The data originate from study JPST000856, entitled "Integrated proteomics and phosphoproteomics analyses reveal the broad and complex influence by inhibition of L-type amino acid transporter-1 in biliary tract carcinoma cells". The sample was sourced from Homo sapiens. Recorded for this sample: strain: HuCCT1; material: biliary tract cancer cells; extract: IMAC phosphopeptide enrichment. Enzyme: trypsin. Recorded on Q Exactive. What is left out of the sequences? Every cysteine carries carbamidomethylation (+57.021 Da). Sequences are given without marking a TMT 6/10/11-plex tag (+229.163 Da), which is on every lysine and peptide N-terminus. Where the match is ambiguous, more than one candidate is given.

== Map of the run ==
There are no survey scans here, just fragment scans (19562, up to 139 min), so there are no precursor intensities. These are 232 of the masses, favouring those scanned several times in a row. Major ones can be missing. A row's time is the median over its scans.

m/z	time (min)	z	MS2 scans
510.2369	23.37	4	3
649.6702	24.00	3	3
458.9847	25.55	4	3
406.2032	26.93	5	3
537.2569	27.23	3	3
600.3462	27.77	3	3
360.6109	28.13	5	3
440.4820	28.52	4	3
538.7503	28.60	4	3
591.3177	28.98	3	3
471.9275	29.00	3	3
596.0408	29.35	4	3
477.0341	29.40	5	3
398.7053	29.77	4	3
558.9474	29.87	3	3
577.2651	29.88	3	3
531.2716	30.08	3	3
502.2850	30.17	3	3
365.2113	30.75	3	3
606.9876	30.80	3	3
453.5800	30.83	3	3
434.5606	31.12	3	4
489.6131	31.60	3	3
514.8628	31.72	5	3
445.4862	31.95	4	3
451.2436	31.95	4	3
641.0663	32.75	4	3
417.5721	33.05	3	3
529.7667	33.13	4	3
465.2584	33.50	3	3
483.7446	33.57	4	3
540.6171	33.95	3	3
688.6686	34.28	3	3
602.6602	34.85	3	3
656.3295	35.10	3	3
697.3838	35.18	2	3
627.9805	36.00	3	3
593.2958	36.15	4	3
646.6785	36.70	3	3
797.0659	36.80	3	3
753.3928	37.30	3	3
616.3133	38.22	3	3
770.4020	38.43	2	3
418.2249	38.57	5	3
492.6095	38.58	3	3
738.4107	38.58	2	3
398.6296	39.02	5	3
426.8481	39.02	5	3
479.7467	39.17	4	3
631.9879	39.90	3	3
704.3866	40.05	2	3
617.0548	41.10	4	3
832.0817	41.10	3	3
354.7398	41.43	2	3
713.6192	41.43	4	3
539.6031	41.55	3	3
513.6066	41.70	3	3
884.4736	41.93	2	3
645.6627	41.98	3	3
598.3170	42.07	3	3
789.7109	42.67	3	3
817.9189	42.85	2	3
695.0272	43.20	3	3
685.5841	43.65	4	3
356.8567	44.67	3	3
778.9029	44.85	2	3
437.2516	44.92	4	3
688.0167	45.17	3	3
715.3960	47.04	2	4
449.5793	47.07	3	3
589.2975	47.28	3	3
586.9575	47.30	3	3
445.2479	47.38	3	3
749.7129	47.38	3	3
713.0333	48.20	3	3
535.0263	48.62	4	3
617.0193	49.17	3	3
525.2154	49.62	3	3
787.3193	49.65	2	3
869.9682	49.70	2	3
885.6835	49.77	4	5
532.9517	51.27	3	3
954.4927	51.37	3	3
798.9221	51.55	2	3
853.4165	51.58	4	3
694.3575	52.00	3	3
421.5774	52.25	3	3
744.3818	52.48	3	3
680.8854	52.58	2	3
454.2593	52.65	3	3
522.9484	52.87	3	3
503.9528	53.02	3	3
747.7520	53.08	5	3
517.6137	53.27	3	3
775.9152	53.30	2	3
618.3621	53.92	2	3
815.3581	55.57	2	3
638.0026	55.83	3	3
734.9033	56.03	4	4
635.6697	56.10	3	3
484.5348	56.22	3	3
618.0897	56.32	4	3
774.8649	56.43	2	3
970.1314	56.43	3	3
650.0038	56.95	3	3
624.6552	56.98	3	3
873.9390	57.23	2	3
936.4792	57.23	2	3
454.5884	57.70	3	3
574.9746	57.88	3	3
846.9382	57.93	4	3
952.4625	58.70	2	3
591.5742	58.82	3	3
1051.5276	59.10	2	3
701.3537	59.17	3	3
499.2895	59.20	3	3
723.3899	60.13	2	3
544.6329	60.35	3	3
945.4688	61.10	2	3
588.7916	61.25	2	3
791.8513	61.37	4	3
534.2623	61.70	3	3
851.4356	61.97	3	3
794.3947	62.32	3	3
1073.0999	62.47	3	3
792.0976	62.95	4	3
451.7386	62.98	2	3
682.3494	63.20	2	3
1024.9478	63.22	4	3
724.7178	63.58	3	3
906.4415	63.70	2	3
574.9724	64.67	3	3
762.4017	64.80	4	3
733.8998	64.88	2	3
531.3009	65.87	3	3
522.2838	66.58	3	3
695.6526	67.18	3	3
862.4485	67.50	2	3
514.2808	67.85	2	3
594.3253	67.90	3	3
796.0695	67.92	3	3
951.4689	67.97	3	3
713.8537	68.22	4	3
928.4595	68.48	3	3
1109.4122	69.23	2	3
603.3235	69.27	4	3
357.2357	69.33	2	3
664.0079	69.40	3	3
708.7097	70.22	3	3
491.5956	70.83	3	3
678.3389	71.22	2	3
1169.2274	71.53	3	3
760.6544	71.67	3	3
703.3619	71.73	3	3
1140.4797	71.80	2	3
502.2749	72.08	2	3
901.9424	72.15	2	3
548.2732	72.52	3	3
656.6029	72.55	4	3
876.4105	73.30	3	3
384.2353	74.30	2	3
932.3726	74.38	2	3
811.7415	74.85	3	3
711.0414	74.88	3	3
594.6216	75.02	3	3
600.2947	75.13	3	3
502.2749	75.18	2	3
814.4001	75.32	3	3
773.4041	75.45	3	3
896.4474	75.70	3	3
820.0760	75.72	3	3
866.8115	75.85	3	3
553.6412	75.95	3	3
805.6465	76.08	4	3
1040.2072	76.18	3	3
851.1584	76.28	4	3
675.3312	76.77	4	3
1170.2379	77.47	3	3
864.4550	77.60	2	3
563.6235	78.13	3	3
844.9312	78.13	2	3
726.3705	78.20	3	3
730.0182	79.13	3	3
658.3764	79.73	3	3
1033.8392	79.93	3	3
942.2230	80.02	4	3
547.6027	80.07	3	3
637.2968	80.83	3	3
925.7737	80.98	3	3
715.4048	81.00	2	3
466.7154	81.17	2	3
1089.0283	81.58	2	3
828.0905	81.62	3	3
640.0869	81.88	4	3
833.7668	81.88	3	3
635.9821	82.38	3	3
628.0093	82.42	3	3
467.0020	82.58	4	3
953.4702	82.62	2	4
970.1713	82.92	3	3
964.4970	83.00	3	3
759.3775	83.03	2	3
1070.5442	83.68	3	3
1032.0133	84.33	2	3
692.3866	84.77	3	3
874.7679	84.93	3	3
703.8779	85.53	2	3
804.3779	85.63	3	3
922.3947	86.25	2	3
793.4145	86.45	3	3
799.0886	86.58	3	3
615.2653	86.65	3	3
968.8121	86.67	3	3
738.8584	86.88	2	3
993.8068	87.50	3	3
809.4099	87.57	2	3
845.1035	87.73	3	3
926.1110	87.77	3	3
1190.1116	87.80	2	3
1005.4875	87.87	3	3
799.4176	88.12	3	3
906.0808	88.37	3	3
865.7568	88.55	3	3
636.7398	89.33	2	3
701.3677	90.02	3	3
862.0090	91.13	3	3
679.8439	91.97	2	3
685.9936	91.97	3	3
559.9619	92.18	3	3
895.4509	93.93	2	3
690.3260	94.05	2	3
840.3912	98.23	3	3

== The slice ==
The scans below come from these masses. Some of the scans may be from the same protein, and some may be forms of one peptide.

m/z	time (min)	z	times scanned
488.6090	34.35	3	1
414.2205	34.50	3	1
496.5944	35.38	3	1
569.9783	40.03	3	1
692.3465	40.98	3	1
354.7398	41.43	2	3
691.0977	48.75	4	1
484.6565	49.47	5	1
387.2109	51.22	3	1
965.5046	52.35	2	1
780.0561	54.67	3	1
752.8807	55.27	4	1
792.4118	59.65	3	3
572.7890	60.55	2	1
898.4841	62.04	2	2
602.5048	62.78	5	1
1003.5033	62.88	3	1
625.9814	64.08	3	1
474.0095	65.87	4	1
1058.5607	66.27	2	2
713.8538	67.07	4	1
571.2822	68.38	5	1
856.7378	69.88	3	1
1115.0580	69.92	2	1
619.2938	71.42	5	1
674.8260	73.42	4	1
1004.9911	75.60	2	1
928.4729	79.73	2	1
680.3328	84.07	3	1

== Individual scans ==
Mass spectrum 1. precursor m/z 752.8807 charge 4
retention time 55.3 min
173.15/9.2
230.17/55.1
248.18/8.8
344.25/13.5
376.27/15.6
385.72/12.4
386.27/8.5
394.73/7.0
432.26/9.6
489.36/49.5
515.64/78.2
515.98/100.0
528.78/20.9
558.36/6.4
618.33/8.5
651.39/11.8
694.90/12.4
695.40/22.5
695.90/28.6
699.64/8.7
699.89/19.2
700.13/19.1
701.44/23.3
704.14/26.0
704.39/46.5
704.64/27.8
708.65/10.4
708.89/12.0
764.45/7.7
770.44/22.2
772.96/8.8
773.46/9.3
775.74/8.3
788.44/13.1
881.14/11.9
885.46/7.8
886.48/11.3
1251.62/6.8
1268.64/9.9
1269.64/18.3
Assigned peaks: y1 376.27, y2 489.36, y4 701.44, y6^2 558.36, y8^2 651.39, y10^2 772.96, y10^3 515.64, b1 386.27, b5 788.44, b5^2 394.73, y10-NH3^2 764.45, b5-H2O 770.44, b5-H2O^2 385.72, b6-NH3 885.46, tag ion 230.17, y10^3 13C 515.98, y10^2 13C 773.46
ID: RTVSDNS[+79.9663]LS[+79.9663]N[+0.9840]SRGEGKPDLK (outside chance, 30%) / RTVSDNS[+79.9663]LS[+79.9663]NSRGEGKPDLK selected as M+1 (outside chance, 30%) / RTVSDNS[+79.9663]LSNS[+79.9663]RGEGKPDLK selected as M+1 (outside chance, 10%) / RTVSDNSLS[+79.9663]NS[+79.9663]RGEGKPDLK selected as M+1 (outside chance, 10%)

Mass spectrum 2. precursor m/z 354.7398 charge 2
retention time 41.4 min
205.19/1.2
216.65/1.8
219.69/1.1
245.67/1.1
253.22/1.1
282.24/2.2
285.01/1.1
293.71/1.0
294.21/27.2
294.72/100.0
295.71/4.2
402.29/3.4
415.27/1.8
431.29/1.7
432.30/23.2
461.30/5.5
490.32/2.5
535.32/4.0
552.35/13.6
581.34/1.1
Assigned peaks: -
ID: unknown

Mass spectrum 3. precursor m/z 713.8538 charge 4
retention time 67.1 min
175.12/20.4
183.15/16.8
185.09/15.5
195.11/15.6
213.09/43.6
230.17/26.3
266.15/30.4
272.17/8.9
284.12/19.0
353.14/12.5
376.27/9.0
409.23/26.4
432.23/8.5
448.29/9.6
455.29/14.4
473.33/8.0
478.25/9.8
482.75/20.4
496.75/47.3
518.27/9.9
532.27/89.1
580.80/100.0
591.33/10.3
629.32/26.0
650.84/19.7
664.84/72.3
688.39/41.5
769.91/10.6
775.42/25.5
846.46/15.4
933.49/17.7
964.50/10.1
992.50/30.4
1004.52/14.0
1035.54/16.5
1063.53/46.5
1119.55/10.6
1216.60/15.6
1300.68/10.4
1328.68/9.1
Assigned peaks: y1 175.12, y3 409.23, b5^2 432.23, b6 992.50, b6^2 496.75, b7 1063.53, b7^2 532.27, b8^2 580.80, b9^2 629.32, b10 1328.68, b10^2 664.84, b12^2 769.91, y4-H3PO4 478.25, y5-H3PO4 591.33, y6-H3PO4 688.39, y7-H3PO4 775.42, y8-H3PO4 846.46, y9-H3PO4 933.49, y10-H3PO4 1004.52, y11-H3PO4 1119.55, y12-H3PO4 1216.60, a6 964.50, a7 1035.54, a10 1300.68, SP internal 185.09, PP internal 195.11, PD internal 213.09, APP internal 266.15, PDA internal 284.12, tag ion 230.17
ID: RDFTNEAPPAPLPDASASPLS[+79.9663]PHR (secure, 99%)

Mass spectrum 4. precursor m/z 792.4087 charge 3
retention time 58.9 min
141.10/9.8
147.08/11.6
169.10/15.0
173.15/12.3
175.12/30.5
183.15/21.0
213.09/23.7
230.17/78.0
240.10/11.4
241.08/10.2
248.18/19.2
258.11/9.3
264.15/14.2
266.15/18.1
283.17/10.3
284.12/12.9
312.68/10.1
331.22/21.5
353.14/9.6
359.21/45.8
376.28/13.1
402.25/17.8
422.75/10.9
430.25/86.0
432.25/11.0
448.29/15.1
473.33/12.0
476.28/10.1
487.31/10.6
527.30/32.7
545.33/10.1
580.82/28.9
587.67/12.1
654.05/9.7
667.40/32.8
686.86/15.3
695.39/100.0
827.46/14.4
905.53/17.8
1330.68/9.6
Assigned peaks: y1 175.12, y2 331.22, y4^2 283.17, b1 359.21, b2 430.25, b3 527.30, b5 695.39, b7 905.53, y7-H3PO4^2 422.75, y11-H3PO4^2 580.82, y13-H3PO4^2 686.86, a2 402.25, a5 667.40, AP-CO internal 141.10, AP internal 169.10, PD internal 213.09, APP internal 266.15, PDA internal 284.12, PPAPL internal 476.28, tag ion 230.17
ID: EAPPAPLPDASASPLS[+79.9663]PHRR (favoured, 80%) / EAPPAPLPDASAS[+79.9663]PLSPHRR (outside chance, 10%) / EAPPAPLPDAS[+79.9663]ASPLSPHRR (outside chance, 5%)
Same sequence; the site is what is uncertain.

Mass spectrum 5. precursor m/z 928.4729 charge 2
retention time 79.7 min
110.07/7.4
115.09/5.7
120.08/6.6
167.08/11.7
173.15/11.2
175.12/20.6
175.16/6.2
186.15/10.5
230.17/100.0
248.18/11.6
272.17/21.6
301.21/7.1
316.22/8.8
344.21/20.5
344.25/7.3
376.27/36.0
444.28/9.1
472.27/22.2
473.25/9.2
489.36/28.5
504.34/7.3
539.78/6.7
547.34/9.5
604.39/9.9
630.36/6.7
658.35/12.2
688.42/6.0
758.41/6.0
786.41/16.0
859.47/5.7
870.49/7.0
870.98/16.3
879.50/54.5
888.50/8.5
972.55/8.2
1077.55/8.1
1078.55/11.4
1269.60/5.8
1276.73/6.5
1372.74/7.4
Assigned peaks: y1 376.27, y2 489.36, y3 604.39, b1 344.21, b2 472.27, b3 658.35, b4 786.41, y6-H3PO4 859.47, y7-H3PO4 972.55, b9-H3PO4 1269.60, a1 316.22, a2 444.28, a3 630.36, a4 758.41, tag ion 230.17
ID: NQWQLS[+79.9663]ADDLK (secure, 99%)

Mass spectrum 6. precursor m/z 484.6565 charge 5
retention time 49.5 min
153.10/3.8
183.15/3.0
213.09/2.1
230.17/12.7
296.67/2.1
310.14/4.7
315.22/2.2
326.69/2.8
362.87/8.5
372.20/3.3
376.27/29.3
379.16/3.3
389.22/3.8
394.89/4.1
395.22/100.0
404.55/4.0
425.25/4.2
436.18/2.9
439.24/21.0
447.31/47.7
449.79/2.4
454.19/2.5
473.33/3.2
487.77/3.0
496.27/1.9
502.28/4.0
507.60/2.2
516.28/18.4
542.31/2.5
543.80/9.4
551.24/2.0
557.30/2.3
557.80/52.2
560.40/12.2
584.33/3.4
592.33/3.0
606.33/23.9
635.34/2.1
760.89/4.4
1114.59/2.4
Assigned peaks: y1 376.27, y2 447.31, y3 560.40, b2 496.27, b3^2 326.69, b6^2 439.24, b7^2 487.77, b8^2 516.28, b3-NH3 635.34, b9-H3PO4 1114.59, b9-H3PO4^2 557.80, b10-H3PO4^2 606.33, b13-H3PO4^2 760.89, PD internal 213.09, PPD internal 310.14, PPDSG internal 454.19, PPPDSG internal 551.24, tag ion 230.17
ID: HERPAGPGT[+79.9663]PPPDSGPLAK (secure, 99%)

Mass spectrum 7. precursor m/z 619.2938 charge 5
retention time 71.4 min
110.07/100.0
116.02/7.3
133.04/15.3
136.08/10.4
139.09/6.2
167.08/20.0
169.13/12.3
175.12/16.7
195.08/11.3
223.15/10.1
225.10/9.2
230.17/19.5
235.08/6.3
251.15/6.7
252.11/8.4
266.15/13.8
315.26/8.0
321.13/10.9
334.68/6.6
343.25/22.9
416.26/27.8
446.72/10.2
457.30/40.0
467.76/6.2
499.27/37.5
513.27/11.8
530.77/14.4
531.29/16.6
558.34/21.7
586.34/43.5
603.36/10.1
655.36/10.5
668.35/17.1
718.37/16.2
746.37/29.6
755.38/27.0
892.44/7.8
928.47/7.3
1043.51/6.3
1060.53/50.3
Assigned peaks: -
ID: unassigned

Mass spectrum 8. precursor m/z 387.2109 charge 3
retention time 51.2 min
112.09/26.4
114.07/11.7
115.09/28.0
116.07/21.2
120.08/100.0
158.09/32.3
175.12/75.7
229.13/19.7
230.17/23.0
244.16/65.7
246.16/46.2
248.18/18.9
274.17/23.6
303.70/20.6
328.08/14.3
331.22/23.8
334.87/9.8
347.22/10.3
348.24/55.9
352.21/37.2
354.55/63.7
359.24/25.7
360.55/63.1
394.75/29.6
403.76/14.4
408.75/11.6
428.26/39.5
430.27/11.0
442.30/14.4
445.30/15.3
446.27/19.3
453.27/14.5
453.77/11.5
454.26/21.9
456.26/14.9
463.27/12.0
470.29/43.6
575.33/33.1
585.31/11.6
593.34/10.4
Assigned peaks: y1 175.12, y2 246.16, y3 359.24, b1 331.22, b2^2 244.16, y1-NH3 158.09, y2-NH3 229.13, y4-H3PO4 428.26, y5-H3PO4 575.33, b2-NH3 470.29, b4-H3PO4^2 352.21, b5-H3PO4^2 408.75, p-H3PO4^3 354.55, Imm-R-NH3 112.09, Imm-F 120.08, tag ion 230.17
ID: TRFS[+79.9663]LAR (secure, 99%)

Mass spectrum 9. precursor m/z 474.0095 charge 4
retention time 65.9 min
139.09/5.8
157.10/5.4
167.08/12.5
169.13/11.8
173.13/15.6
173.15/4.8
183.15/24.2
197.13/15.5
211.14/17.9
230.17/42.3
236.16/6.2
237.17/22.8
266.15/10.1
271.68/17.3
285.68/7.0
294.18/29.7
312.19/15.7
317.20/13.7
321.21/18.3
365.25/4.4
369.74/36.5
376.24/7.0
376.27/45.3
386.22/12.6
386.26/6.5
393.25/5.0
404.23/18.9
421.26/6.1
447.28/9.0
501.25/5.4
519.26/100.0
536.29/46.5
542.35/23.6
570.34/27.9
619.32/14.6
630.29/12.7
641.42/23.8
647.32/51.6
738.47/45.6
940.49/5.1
Assigned peaks: y1 376.27, y2^2 237.17, b1 317.20, b2 404.23, b3 519.26, b4 647.32, y3-H3PO4 542.35, y3-H3PO4^2 271.68, y4-H3PO4 641.42, y4-H3PO4^2 321.21, y5-H3PO4 738.47, y5-H3PO4^2 369.74, b2-H2O 386.22, b3-H2O 501.25, b4-NH3 630.29, b7-H2O 940.49, a2 376.24, a4 619.32, VP-CO internal 169.13, PL-CO internal 183.15, VP internal 197.13, PL internal 211.14, PLT-H2O internal 294.18, PLT internal 312.19, tag ion 230.17
ID: SSDQPLTVPVS[+79.9663]PK (secure, 99%)

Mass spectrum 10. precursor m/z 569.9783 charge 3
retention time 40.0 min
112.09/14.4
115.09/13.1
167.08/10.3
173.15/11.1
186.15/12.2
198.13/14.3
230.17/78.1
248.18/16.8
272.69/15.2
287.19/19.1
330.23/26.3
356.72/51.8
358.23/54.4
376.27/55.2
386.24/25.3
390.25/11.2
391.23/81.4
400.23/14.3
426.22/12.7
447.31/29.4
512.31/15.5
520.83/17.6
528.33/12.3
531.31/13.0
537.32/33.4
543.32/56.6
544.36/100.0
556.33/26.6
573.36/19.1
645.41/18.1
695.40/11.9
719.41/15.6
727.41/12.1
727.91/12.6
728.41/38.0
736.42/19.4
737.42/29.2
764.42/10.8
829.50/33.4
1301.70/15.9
Assigned peaks: y1 376.27, y2 447.31, y3 544.36, y3^2 272.69, y4 645.41, y6 829.50, b1 287.19, b2 358.23, b4 556.33, b5^2 356.72, b5-NH3 695.40, b6-H3PO4^2 391.23, a2 330.23, a4 528.33, p-H3PO4^3 537.32, Imm-R-NH3 112.09, tag ion 230.17
ID: GAPTRS[+79.9663]PSTPAK (secure, 98%)

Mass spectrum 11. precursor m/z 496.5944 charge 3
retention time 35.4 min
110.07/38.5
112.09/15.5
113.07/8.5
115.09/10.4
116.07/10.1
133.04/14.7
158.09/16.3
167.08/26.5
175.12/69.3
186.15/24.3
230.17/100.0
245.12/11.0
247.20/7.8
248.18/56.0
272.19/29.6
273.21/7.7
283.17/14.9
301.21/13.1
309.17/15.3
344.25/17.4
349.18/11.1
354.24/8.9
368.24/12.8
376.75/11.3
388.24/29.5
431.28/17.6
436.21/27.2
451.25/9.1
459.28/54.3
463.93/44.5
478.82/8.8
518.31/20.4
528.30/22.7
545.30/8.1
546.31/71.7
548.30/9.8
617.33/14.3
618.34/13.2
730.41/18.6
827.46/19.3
Assigned peaks: y1 175.12, y4^2 283.17, b1 301.21, b2 388.24, b3 459.28, b4 546.31, y1-NH3 158.09, y3-NH3 451.25, y4-NH3 548.30, y10-H3PO4^2 545.30, b4-H2O 528.30, a1 273.21, a3 431.28, a4 518.31, p-H3PO4^3 463.93, Imm-H 110.07, Imm-R-NH3 112.09, tag ion 230.17
ID: ASASPLS[+79.9663]PHRR (probable, 95%)

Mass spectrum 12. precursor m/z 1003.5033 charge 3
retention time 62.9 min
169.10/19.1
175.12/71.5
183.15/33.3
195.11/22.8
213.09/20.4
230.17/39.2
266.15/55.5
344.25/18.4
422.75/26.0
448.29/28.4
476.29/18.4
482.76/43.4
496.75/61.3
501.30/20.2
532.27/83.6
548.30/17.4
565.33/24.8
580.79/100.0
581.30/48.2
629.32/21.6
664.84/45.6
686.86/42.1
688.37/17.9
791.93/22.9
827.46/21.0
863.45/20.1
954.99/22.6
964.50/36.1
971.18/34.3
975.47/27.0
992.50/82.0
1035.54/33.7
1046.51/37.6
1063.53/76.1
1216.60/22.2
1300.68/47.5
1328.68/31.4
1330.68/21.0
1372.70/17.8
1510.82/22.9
Relative to scan 3, the neutral mass is about 156.10 Da heavier. The peaks in common include that scan's b6^2, b7, b7^2, b8^2, b9^2, b10, b10^2 and y1. Shifted by that mass: that scan's y3 to 565.33 (y4 here).
Assigned peaks: y1 175.12, y4 565.33, b2 501.30, b5 863.45, b6 992.50, b6^2 496.75, b7 1063.53, b7^2 532.27, b8^2 580.79, b9^2 629.32, b10 1328.68, b10^2 664.84, b16^2 954.99, y4-NH3 548.30, y7-H3PO4^2 422.75, y13-H3PO4 1372.70, y13-H3PO4^2 686.86, y15-H3PO4^2 791.93, b6-NH3 975.47, b7-NH3 1046.51, a6 964.50, a7 1035.54, a10 1300.68, AP internal 169.10, PP internal 195.11, PD internal 213.09, APP internal 266.15, PPAPL internal 476.29, tag ion 230.17
ID: RDFTNEAPPAPLPDASASPLS[+79.9663]PHRR (uncertain, 55%) / RDFTNEAPPAPLPDASAS[+79.9663]PLSPHRR (outside chance, 35%) / RDFTNEAPPAPLPDAS[+79.9663]ASPLSPHRR (outside chance, 10%)
Same sequence; the site is what is uncertain.

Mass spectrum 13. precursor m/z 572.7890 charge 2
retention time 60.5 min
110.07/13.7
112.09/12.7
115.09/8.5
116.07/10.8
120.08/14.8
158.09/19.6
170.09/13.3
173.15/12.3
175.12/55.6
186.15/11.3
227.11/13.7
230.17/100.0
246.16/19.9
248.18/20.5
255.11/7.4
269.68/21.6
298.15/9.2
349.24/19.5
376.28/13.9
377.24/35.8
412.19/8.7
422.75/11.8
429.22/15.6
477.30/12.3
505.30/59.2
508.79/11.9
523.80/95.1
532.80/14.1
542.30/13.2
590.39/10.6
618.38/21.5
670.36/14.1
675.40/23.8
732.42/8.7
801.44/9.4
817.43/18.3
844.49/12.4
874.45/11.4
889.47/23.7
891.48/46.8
Assigned peaks: y1 175.12, y2 246.16, b1 377.24, b2 505.30, b3 618.38, b4 675.40, b5 732.42, y1-NH3 158.09, y5-H3PO4 429.22, y6-H3PO4 542.30, y7-H3PO4 670.36, b6-H3PO4 801.44, a1 349.24, a2 477.30, a3 590.39, p-H3PO4^2 523.80, Imm-R-NH3 112.09, Imm-F 120.08, tag ion 230.17
ID: FQLGGS[+79.9663]AR (secure, 99%)

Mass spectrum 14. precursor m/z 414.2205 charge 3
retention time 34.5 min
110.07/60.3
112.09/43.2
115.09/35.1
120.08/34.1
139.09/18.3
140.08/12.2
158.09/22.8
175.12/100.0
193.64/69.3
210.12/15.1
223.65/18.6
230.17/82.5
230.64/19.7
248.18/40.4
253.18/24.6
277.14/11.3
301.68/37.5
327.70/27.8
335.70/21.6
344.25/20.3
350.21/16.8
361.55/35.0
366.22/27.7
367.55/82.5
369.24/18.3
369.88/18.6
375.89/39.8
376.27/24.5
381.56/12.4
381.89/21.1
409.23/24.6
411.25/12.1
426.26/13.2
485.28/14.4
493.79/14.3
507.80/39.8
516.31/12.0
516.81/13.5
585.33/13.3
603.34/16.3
Assigned peaks: -
ID: unknown

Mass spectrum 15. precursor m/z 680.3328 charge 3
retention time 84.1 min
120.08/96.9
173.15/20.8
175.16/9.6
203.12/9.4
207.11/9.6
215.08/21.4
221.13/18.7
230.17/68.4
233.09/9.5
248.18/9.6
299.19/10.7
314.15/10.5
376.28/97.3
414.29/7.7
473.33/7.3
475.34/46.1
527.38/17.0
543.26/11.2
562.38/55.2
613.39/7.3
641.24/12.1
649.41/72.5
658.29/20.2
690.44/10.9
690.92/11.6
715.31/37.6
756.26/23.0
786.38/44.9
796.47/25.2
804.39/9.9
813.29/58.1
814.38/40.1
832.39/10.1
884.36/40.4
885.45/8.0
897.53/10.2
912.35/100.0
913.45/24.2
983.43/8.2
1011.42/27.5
Assigned peaks: y1 376.28, y2 475.34, y3 562.38, y4 649.41, y5 796.47, y6 897.53, b3 641.24, b4 756.26, b5 813.29, b6 912.35, b7 1011.42, b3-H3PO4 543.26, b4-H3PO4 658.29, b5-H3PO4 715.31, b6-H3PO4 814.38, b7-H3PO4 913.45, a6 884.36, a7 983.43, MT-H2O internal 215.08, MT internal 233.09, Imm-F 120.08, tag ion 230.17
ID: S[+79.9663]EDDGVVMTFSSVK (secure, 99%)

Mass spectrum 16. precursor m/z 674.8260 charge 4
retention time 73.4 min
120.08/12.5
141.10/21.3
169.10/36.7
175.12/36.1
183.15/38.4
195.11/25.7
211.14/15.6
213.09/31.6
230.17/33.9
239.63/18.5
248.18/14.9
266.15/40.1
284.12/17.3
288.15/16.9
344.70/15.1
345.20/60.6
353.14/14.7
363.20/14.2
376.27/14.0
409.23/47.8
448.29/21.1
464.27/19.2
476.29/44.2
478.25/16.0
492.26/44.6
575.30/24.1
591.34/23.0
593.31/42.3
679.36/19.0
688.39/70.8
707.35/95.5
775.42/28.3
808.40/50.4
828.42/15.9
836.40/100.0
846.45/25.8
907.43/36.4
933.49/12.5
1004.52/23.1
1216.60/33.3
Relative to scan 3, the neutral mass is about 156.11 Da lighter. Shared peaks include scan 3's y1 and y3. Shifted by that mass: scan 3's b6 to 836.40 (b5 here), b7 to 907.43 (b6 here).
Assigned peaks: y1 175.12, y3 409.23, b1 345.20, b2 492.26, b3 593.31, b4 707.35, b5 836.40, b6 907.43, y4-H3PO4 478.25, y4-H3PO4^2 239.63, y5-H3PO4 591.34, y6-H3PO4 688.39, y6-H3PO4^2 344.70, y7-H3PO4 775.42, y8-H3PO4 846.45, y9-H3PO4 933.49, y10-H3PO4 1004.52, y12-H3PO4 1216.60, b3-H2O 575.30, a2 464.27, a4 679.36, a5 808.40, AP-CO internal 141.10, AP internal 169.10, PL-CO internal 183.15, PP internal 195.11, PL internal 211.14, PD internal 213.09, APP internal 266.15, PDA internal 284.12, PPAP internal 363.20, PPAPL internal 476.29, Imm-F 120.08, tag ion 230.17
ID: DFTNEAPPAPLPDASASPLS[+79.9663]PHR (secure, 99%)

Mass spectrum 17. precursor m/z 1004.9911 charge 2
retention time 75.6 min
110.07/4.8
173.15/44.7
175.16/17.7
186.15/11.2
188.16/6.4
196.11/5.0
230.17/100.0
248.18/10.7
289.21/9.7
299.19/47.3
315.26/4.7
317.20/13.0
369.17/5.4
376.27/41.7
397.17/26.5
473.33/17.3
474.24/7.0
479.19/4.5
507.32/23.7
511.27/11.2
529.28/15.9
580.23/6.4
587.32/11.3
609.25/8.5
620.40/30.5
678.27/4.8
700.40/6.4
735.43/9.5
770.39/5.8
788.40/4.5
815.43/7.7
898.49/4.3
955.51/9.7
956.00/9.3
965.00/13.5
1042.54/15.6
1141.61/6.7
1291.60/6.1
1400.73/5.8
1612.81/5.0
Assigned peaks: y1 376.27, y2 507.32, y3 620.40, y4 735.43, y5 898.49, y6 955.51, y7 1042.54, y8 1141.61, y11 1400.73, y13 1612.81, b1 397.17, b3 609.25, b3-H3PO4 511.27, b4-H2O 678.27, b6-H3PO4 770.39, b11-H3PO4 1291.60, a1 369.17, p-H3PO4^2 956.00, tag ion 230.17
ID: S[+79.9663]PDSATVSGYDIMK (secure, 99%)

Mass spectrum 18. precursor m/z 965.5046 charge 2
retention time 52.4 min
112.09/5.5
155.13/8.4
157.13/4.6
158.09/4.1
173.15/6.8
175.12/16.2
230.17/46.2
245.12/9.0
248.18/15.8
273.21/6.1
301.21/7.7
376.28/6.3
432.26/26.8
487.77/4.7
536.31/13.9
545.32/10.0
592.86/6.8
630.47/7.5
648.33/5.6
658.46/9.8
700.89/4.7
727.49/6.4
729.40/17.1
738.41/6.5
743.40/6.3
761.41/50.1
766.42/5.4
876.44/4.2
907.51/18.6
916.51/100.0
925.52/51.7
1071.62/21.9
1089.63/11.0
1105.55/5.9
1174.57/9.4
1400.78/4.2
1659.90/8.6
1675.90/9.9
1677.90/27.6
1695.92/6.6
Assigned peaks: y1 175.12, y4 432.26, y6 648.33, y7 761.41, y8 876.44, y10 1105.55, b1 301.21, b2 658.46, y1-NH3 158.09, y2-NH3 245.12, y7-H2O 743.40, y11-H3PO4 1174.57, y12-H3PO4^2 766.42, b3-H3PO4 727.49, b6-H3PO4 1071.62, b6-H3PO4^2 536.31, b7-H3PO4^2 592.86, b9-H3PO4 1400.78, b9-H3PO4^2 700.89, b10-H3PO4^2 729.40, a1 273.21, a2 630.47, p-H3PO4^2 916.51, Imm-R-NH3 112.09, tag ion 230.17
ID: AKS[+79.9663]TQDLSEGISR (secure, 98%)

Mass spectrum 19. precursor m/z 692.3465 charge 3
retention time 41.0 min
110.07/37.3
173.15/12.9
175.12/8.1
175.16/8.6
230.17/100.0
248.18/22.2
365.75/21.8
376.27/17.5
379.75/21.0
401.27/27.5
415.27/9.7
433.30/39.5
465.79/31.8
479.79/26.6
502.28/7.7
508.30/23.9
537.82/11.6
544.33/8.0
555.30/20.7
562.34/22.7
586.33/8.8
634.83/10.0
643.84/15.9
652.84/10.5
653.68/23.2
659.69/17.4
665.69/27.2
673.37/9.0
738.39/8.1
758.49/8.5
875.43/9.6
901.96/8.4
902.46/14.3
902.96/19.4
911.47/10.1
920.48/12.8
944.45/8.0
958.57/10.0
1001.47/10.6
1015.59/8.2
Assigned peaks: y1 376.27, y2 433.30, y3 562.34, b3 758.49, b3^2 379.75, b4^2 415.27, b5 958.57, b5^2 479.79, b6 1015.59, b6^2 508.30, y3-H2O 544.33, y4-H2O 673.37, y6-H3PO4 875.43, b8-H3PO4^2 586.33, b9-H3PO4^2 643.84, p-H3PO4^3 659.69, tag ion 230.17
ID: KGNAEGSS[+79.9663]DEEGK (favoured, 80%) / KGNAEGS[+79.9663]SDEEGK (outside chance, 15%)
Same sequence; the site is what is uncertain.

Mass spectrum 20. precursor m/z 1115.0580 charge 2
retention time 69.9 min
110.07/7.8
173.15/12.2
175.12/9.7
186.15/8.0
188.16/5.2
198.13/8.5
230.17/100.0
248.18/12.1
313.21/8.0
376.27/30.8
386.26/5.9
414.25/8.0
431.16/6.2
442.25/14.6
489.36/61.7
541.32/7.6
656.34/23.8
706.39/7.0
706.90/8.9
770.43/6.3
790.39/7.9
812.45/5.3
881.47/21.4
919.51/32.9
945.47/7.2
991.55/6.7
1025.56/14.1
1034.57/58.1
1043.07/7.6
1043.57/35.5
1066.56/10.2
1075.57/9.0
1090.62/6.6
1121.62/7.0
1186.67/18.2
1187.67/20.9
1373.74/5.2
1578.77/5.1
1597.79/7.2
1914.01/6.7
Assigned peaks: y1 376.27, y2 489.36, y6 919.51, y9 1186.67, y11-H3PO4^2 706.39, b2-CH4SO 442.25, b3-CH4SO 541.32, b4-CH4SO 656.34, b5-CH4SO 812.45, b6-H3PO4 945.47, PMSD internal 431.16, tag ion 230.17, y11-H3PO4^2 13C 706.90, y9 13C 1187.67
ID: M[+15.9949]EVDRS[+79.9663]PGLPMSDLK (probable, 90%)

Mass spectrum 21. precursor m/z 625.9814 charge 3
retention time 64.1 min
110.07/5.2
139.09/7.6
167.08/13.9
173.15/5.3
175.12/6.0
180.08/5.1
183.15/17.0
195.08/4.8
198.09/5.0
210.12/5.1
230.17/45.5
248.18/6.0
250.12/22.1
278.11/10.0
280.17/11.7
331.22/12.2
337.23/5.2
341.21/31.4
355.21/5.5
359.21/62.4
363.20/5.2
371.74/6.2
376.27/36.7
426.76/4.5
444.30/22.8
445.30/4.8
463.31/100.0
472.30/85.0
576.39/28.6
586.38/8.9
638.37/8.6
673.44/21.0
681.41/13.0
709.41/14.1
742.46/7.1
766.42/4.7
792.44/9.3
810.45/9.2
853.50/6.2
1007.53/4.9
Assigned peaks: y1 376.27, y2 463.31, y3 576.39, y4 673.44, y4^2 337.23, b1 359.21, b2 472.30, y2-H2O 445.30, y5-H3PO4 742.46, y5-H3PO4^2 371.74, b4-H3PO4 638.37, b5-H3PO4 709.41, b6-H3PO4 810.45, a1 331.22, a2 444.30, tag ion 230.17
ID: EIPS[+79.9663]ATQS[+79.9663]PISK (probable, 95%)

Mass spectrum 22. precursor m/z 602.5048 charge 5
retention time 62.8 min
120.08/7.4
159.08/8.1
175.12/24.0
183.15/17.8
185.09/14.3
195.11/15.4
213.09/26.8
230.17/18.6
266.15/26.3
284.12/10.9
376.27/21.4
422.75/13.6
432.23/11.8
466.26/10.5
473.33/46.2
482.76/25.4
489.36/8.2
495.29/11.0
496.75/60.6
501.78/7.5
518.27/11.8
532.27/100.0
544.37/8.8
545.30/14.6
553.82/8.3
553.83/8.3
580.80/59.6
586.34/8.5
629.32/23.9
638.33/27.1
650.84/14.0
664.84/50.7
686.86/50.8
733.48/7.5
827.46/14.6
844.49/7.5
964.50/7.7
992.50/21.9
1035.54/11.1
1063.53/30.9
Relative to scan 3, this peptide measures about 156.10 Da heavier. Recurring here: scan 3's b6, b6^2, b7, b7^2, b8^2, b9^2, b10^2 and y1.
Assigned peaks: y1 175.12, b5^2 432.23, b6 992.50, b6^2 496.75, b7 1063.53, b7^2 532.27, b8^2 580.80, b9^2 629.32, b10^2 664.84, y7-H3PO4 844.49, y7-H3PO4^2 422.75, y8-H3PO4^2 466.26, y9-H3PO4^2 501.78, y10-H3PO4^2 545.30, y12-H3PO4^2 638.33, y13-H3PO4^2 686.86, a6 964.50, a7 1035.54, AS internal 159.08, SP internal 185.09, PP internal 195.11, PD internal 213.09, APP internal 266.15, PDA internal 284.12, Imm-F 120.08, tag ion 230.17
ID: RDFTNEAPPAPLPDASASPLS[+79.9663]PHRR (probable, 95%) / RDFTNEAPPAPLPDASAS[+79.9663]PLSPHRR (outside chance, 5%)
Same sequence; the site is what is uncertain.

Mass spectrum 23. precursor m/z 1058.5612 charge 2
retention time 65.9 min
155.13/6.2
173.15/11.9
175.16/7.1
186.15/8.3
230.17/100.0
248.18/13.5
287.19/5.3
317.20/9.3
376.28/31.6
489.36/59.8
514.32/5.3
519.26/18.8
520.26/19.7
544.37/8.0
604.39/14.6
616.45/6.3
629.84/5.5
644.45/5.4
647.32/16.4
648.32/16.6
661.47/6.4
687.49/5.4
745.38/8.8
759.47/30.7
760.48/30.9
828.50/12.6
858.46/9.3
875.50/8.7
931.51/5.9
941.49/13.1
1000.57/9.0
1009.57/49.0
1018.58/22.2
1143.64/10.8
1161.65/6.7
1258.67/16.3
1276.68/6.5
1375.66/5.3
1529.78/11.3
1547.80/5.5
Assigned peaks: y1 376.28, y2 489.36, y3 604.39, y5 760.48, y6 875.50, b1 287.19, b2 644.45, b3 759.47, b4-H3PO4 828.50, b7-H3PO4 1143.64, b8-H3PO4 1258.67, b8-H3PO4^2 629.84, b11-H3PO4 1529.78, a2 616.45, p-H3PO4^2 1009.57, tag ion 230.17
ID: GKDS[+79.9663]LSDDGVDLK (favoured, 75%) / GKDSLS[+79.9663]DDGVDLK (outside chance, 25%)
Same sequence; the site is what is uncertain.

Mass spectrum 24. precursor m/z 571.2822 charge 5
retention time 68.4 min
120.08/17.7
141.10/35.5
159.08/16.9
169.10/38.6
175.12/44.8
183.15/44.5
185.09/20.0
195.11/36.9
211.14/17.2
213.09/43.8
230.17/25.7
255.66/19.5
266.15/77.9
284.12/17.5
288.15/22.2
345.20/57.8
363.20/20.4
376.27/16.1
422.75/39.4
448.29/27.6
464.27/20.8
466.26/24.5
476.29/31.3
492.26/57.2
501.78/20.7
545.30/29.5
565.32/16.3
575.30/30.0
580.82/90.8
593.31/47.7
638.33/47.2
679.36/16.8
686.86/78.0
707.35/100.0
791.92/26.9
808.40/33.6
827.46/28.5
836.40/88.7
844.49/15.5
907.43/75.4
Compared with scan 16, this peptide measures about 156.10 Da heavier. Shared peaks include that scan's b1, b2, b3, b4, b5, b6 and y1. Shifted by that mass: that scan's y3 to 565.32 (y4 here).
Assigned peaks: y1 175.12, y4 565.32, b1 345.20, b2 492.26, b3 593.31, b4 707.35, b5 836.40, b6 907.43, y7-H3PO4 844.49, y7-H3PO4^2 422.75, y8-H3PO4^2 466.26, y9-H3PO4^2 501.78, y10-H3PO4^2 545.30, y11-H3PO4^2 580.82, y12-H3PO4^2 638.33, y13-H3PO4^2 686.86, y15-H3PO4^2 791.92, b3-H2O 575.30, a2 464.27, a4 679.36, a5 808.40, AP-CO internal 141.10, AS internal 159.08, AP internal 169.10, PL-CO internal 183.15, SP internal 185.09, PP internal 195.11, PL internal 211.14, PD internal 213.09, APP internal 266.15, PDA internal 284.12, PPAP internal 363.20, PPAPL internal 476.29, Imm-F 120.08, tag ion 230.17
ID: DFTNEAPPAPLPDASASPLS[+79.9663]PHRR (secure, 98%)

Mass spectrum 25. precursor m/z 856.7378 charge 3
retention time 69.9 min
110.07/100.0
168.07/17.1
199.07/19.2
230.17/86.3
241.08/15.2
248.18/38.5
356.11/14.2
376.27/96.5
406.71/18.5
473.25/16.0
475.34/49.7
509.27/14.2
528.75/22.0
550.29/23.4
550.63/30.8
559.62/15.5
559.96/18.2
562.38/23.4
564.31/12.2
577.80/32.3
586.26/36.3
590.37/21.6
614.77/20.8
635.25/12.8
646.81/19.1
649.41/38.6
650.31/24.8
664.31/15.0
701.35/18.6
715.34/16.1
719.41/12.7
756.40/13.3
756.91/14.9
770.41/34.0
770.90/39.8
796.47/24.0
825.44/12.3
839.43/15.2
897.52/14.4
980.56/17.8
Relative to scan 15, this peptide measures about 529.21 Da heavier. Recurring here: scan 15's y1, y2, y3, y4, y5 and y6.
Assigned peaks: y1 376.27, y2 475.34, y3 562.38, y4 649.41, y5 796.47, y6 897.52, b3 473.25, b9^2 635.25, y7-CH4SO 980.56, b6-H3PO4^2 406.71, b8-H3PO4^2 528.75, b9-H3PO4^2 586.26, b10-H3PO4^2 614.77, b11-H3PO4^2 664.31, tag ion 230.17
ID: AGDRNS[+79.9663]EDDGVVM[+15.9949]TFSSVK (secure, 99%)

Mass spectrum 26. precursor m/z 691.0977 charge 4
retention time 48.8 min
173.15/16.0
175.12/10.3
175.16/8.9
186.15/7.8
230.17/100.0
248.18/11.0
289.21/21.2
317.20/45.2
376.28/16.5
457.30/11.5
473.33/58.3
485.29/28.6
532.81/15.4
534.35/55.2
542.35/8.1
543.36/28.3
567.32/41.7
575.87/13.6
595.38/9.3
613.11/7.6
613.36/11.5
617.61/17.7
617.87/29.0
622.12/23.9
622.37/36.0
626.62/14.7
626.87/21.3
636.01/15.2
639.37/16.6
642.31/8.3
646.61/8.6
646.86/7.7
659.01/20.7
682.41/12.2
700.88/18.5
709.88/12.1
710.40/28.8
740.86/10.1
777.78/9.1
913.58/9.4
Assigned peaks: y1 376.28, y2 473.33, b1 317.20, b3 485.29, b5 639.37, b6 710.40, b9^2 532.81, y3-H3PO4 542.35, y6-H3PO4^2 534.35, b10-H3PO4^2 567.32, a1 289.21, a3 457.30, a6 682.41, tag ion 230.17
ID: SPAPGAPTRS[+79.9663]PST[+79.9663]PAKS[+79.9663]PK (favoured, 75%) / SPAPGAPTRS[+79.9663]PS[+79.9663]TPAKS[+79.9663]PK (outside chance, 15%)
Same sequence; the site is what is uncertain.

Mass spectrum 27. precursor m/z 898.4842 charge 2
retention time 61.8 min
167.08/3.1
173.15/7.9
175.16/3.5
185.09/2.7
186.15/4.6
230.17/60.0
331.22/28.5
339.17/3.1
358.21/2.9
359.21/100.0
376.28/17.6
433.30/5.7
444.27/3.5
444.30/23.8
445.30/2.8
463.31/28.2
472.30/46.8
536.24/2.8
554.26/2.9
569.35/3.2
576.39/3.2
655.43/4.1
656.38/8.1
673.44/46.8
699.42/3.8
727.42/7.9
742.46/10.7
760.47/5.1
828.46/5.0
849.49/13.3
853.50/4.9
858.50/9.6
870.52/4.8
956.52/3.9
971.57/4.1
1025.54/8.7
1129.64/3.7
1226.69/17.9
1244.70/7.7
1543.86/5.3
Relative to scan 21, the neutral mass is about 79.97 Da lighter. Recurring here: that scan's b1, b2, y1, y2, y3 and y4.
Assigned peaks: y1 376.28, y2 463.31, y3 576.39, y4 673.44, b1 359.21, b2 472.30, b3 569.35, b4 656.38, b5 727.42, b6 828.46, b7 956.52, y2-H2O 445.30, y4-H2O 655.43, y5-H3PO4 742.46, y6-H3PO4 870.52, y7-H3PO4 971.57, y9-H3PO4 1129.64, y10-H3PO4 1226.69, b8-H3PO4 1025.54, a1 331.22, a2 444.30, a5 699.42, p-H3PO4^2 849.49, PS-H2O internal 167.08, PS internal 185.09, tag ion 230.17
ID: EIPSATQS[+79.9663]PISK (secure, 99%)

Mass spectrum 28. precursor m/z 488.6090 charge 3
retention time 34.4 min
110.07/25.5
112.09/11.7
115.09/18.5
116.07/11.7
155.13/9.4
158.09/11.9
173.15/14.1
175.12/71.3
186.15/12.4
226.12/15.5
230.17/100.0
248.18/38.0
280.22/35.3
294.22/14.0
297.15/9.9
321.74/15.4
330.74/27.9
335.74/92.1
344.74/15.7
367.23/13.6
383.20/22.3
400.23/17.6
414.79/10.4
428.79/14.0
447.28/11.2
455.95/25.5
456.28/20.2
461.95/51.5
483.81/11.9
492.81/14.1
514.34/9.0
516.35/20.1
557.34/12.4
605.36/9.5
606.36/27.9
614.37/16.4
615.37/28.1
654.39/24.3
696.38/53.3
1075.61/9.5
Assigned peaks: y1 175.12, y3 400.23, y6 696.38, b1^2 294.22, y1-NH3 158.09, y3-NH3 383.20, b2-H3PO4^2 335.74, b5-H3PO4^2 483.81, p-H3PO4^3 455.95, PAQ internal 297.15, Imm-R-NH3 112.09, tag ion 230.17
ID: KT[+79.9663]PAQPQR (secure, 99%)

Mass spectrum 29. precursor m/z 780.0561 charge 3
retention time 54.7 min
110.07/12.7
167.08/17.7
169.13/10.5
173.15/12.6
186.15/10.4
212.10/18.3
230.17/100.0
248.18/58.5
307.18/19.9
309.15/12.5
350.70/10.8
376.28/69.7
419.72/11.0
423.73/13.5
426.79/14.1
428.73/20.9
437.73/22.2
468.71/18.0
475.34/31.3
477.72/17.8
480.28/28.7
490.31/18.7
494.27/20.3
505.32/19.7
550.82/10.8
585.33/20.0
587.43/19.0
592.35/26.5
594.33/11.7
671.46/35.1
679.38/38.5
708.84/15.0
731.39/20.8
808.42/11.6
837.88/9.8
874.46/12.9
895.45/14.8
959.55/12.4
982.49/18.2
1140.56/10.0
Assigned peaks: y1 376.28, y2 505.32, y3 592.35, y4 679.38, y5 808.42, y6 895.45, y7 982.49, y9 1140.56, b4-H3PO4^2 307.18, b5-H3PO4^2 350.70, b7-H3PO4 874.46, b7-H3PO4^2 437.73, b7-H2O^2 477.72, b8-H3PO4^2 494.27, b9-H3PO4^2 550.82, b10-H3PO4^2 594.33, tag ion 230.17
ID: RTGS[+79.9663]SSSILSASSESSEK (favoured, 70%) / RT[+79.9663]GSSSSILSASSESSEK (outside chance, 15%) / RTGSS[+79.9663]SSILSASSESSEK (outside chance, 10%)
Same sequence; the site is what is uncertain.

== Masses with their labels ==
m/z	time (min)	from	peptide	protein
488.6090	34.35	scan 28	KT[+79.9663]PAQPQR	TPX2
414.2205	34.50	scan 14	unlabelled	-
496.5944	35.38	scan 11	ASASPLS[+79.9663]PHRR	MPRIP
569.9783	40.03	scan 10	GAPTRS[+79.9663]PSTPAK	MYBBP1A
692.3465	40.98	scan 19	KGNAEGSS[+79.9663]DEEGK (site uncertain)	HDGF
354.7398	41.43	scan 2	unlabelled	-
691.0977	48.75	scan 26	SPAPGAPTRS[+79.9663]PST[+79.9663]PAKS[+79.9663]PK (site uncertain)	MYBBP1A
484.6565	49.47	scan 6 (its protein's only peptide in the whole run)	HERPAGPGT[+79.9663]PPPDSGPLAK	EIF2AK4 (rests on one peptide)
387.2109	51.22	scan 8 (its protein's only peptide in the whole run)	TRFS[+79.9663]LAR	TFRC (rests on one peptide)
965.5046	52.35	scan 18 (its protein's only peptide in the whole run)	AKS[+79.9663]TQDLSEGISR	AKAP5 (rests on one peptide)
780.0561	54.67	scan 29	RTGS[+79.9663]SSSILSASSESSEK (site uncertain)	APC
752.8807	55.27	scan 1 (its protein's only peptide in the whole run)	RTVSDNS[+79.9663]LS[+79.9663]N[+0.9840]SRGEGKPDLK (only a guess)	FNBP1, if the peptide is right (rests on one peptide)
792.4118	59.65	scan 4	EAPPAPLPDASASPLS[+79.9663]PHRR (site uncertain)	MPRIP
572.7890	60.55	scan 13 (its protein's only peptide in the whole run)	FQLGGS[+79.9663]AR	C11orf68 (rests on one peptide)
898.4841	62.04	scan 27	EIPSATQS[+79.9663]PISK	MYBBP1A
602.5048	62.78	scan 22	RDFTNEAPPAPLPDASASPLS[+79.9663]PHRR (site uncertain)	MPRIP
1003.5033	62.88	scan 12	RDFTNEAPPAPLPDASASPLS[+79.9663]PHRR (site uncertain)	MPRIP
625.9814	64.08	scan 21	EIPS[+79.9663]ATQS[+79.9663]PISK	MYBBP1A
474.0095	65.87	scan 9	SSDQPLTVPVS[+79.9663]PK	TPX2
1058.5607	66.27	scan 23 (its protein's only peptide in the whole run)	GKDS[+79.9663]LSDDGVDLK (site uncertain)	LYN (rests on one peptide)
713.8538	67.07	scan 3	RDFTNEAPPAPLPDASASPLS[+79.9663]PHR	MPRIP
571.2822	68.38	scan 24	DFTNEAPPAPLPDASASPLS[+79.9663]PHRR	MPRIP
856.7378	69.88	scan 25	AGDRNS[+79.9663]EDDGVVM[+15.9949]TFSSVK	AATF
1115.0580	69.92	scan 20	M[+15.9949]EVDRS[+79.9663]PGLPMSDLK	MPRIP
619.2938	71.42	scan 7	unlabelled	-
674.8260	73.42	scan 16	DFTNEAPPAPLPDASASPLS[+79.9663]PHR	MPRIP
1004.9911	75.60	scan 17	S[+79.9663]PDSATVSGYDIMK	MPRIP
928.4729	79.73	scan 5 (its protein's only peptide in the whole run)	NQWQLS[+79.9663]ADDLK	CNP (rests on one peptide)
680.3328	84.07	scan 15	S[+79.9663]EDDGVVMTFSSVK	AATF

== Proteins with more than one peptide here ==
- Scans 3, 4, 11, 12, 16, 17, 20, 22 and 24: 8 peptides of Myosin phosphatase Rho-interacting protein (MPRIP, Q6WCQ1). These scans cover residues 345-369, 614-628 and 977-990 of its 1025 residues.
- Scans 9 and 28: 2 peptides of Targeting protein for Xklp2 (TPX2, Q9ULW0). These scans cover residues 112-119 and 728-740 of its 747 residues.
- Scans 10, 21, 26 and 27: 3 peptides of Myb-binding protein 1A (MYBBP1A, Q9BQG0). These scans cover residues 1156-1167 and 1232-1250 of its 1328 residues.
- Scans 15 and 25: 2 peptides of Protein AATF (AATF, Q9NY61). These scans cover residues 198-216 of its 560 residues.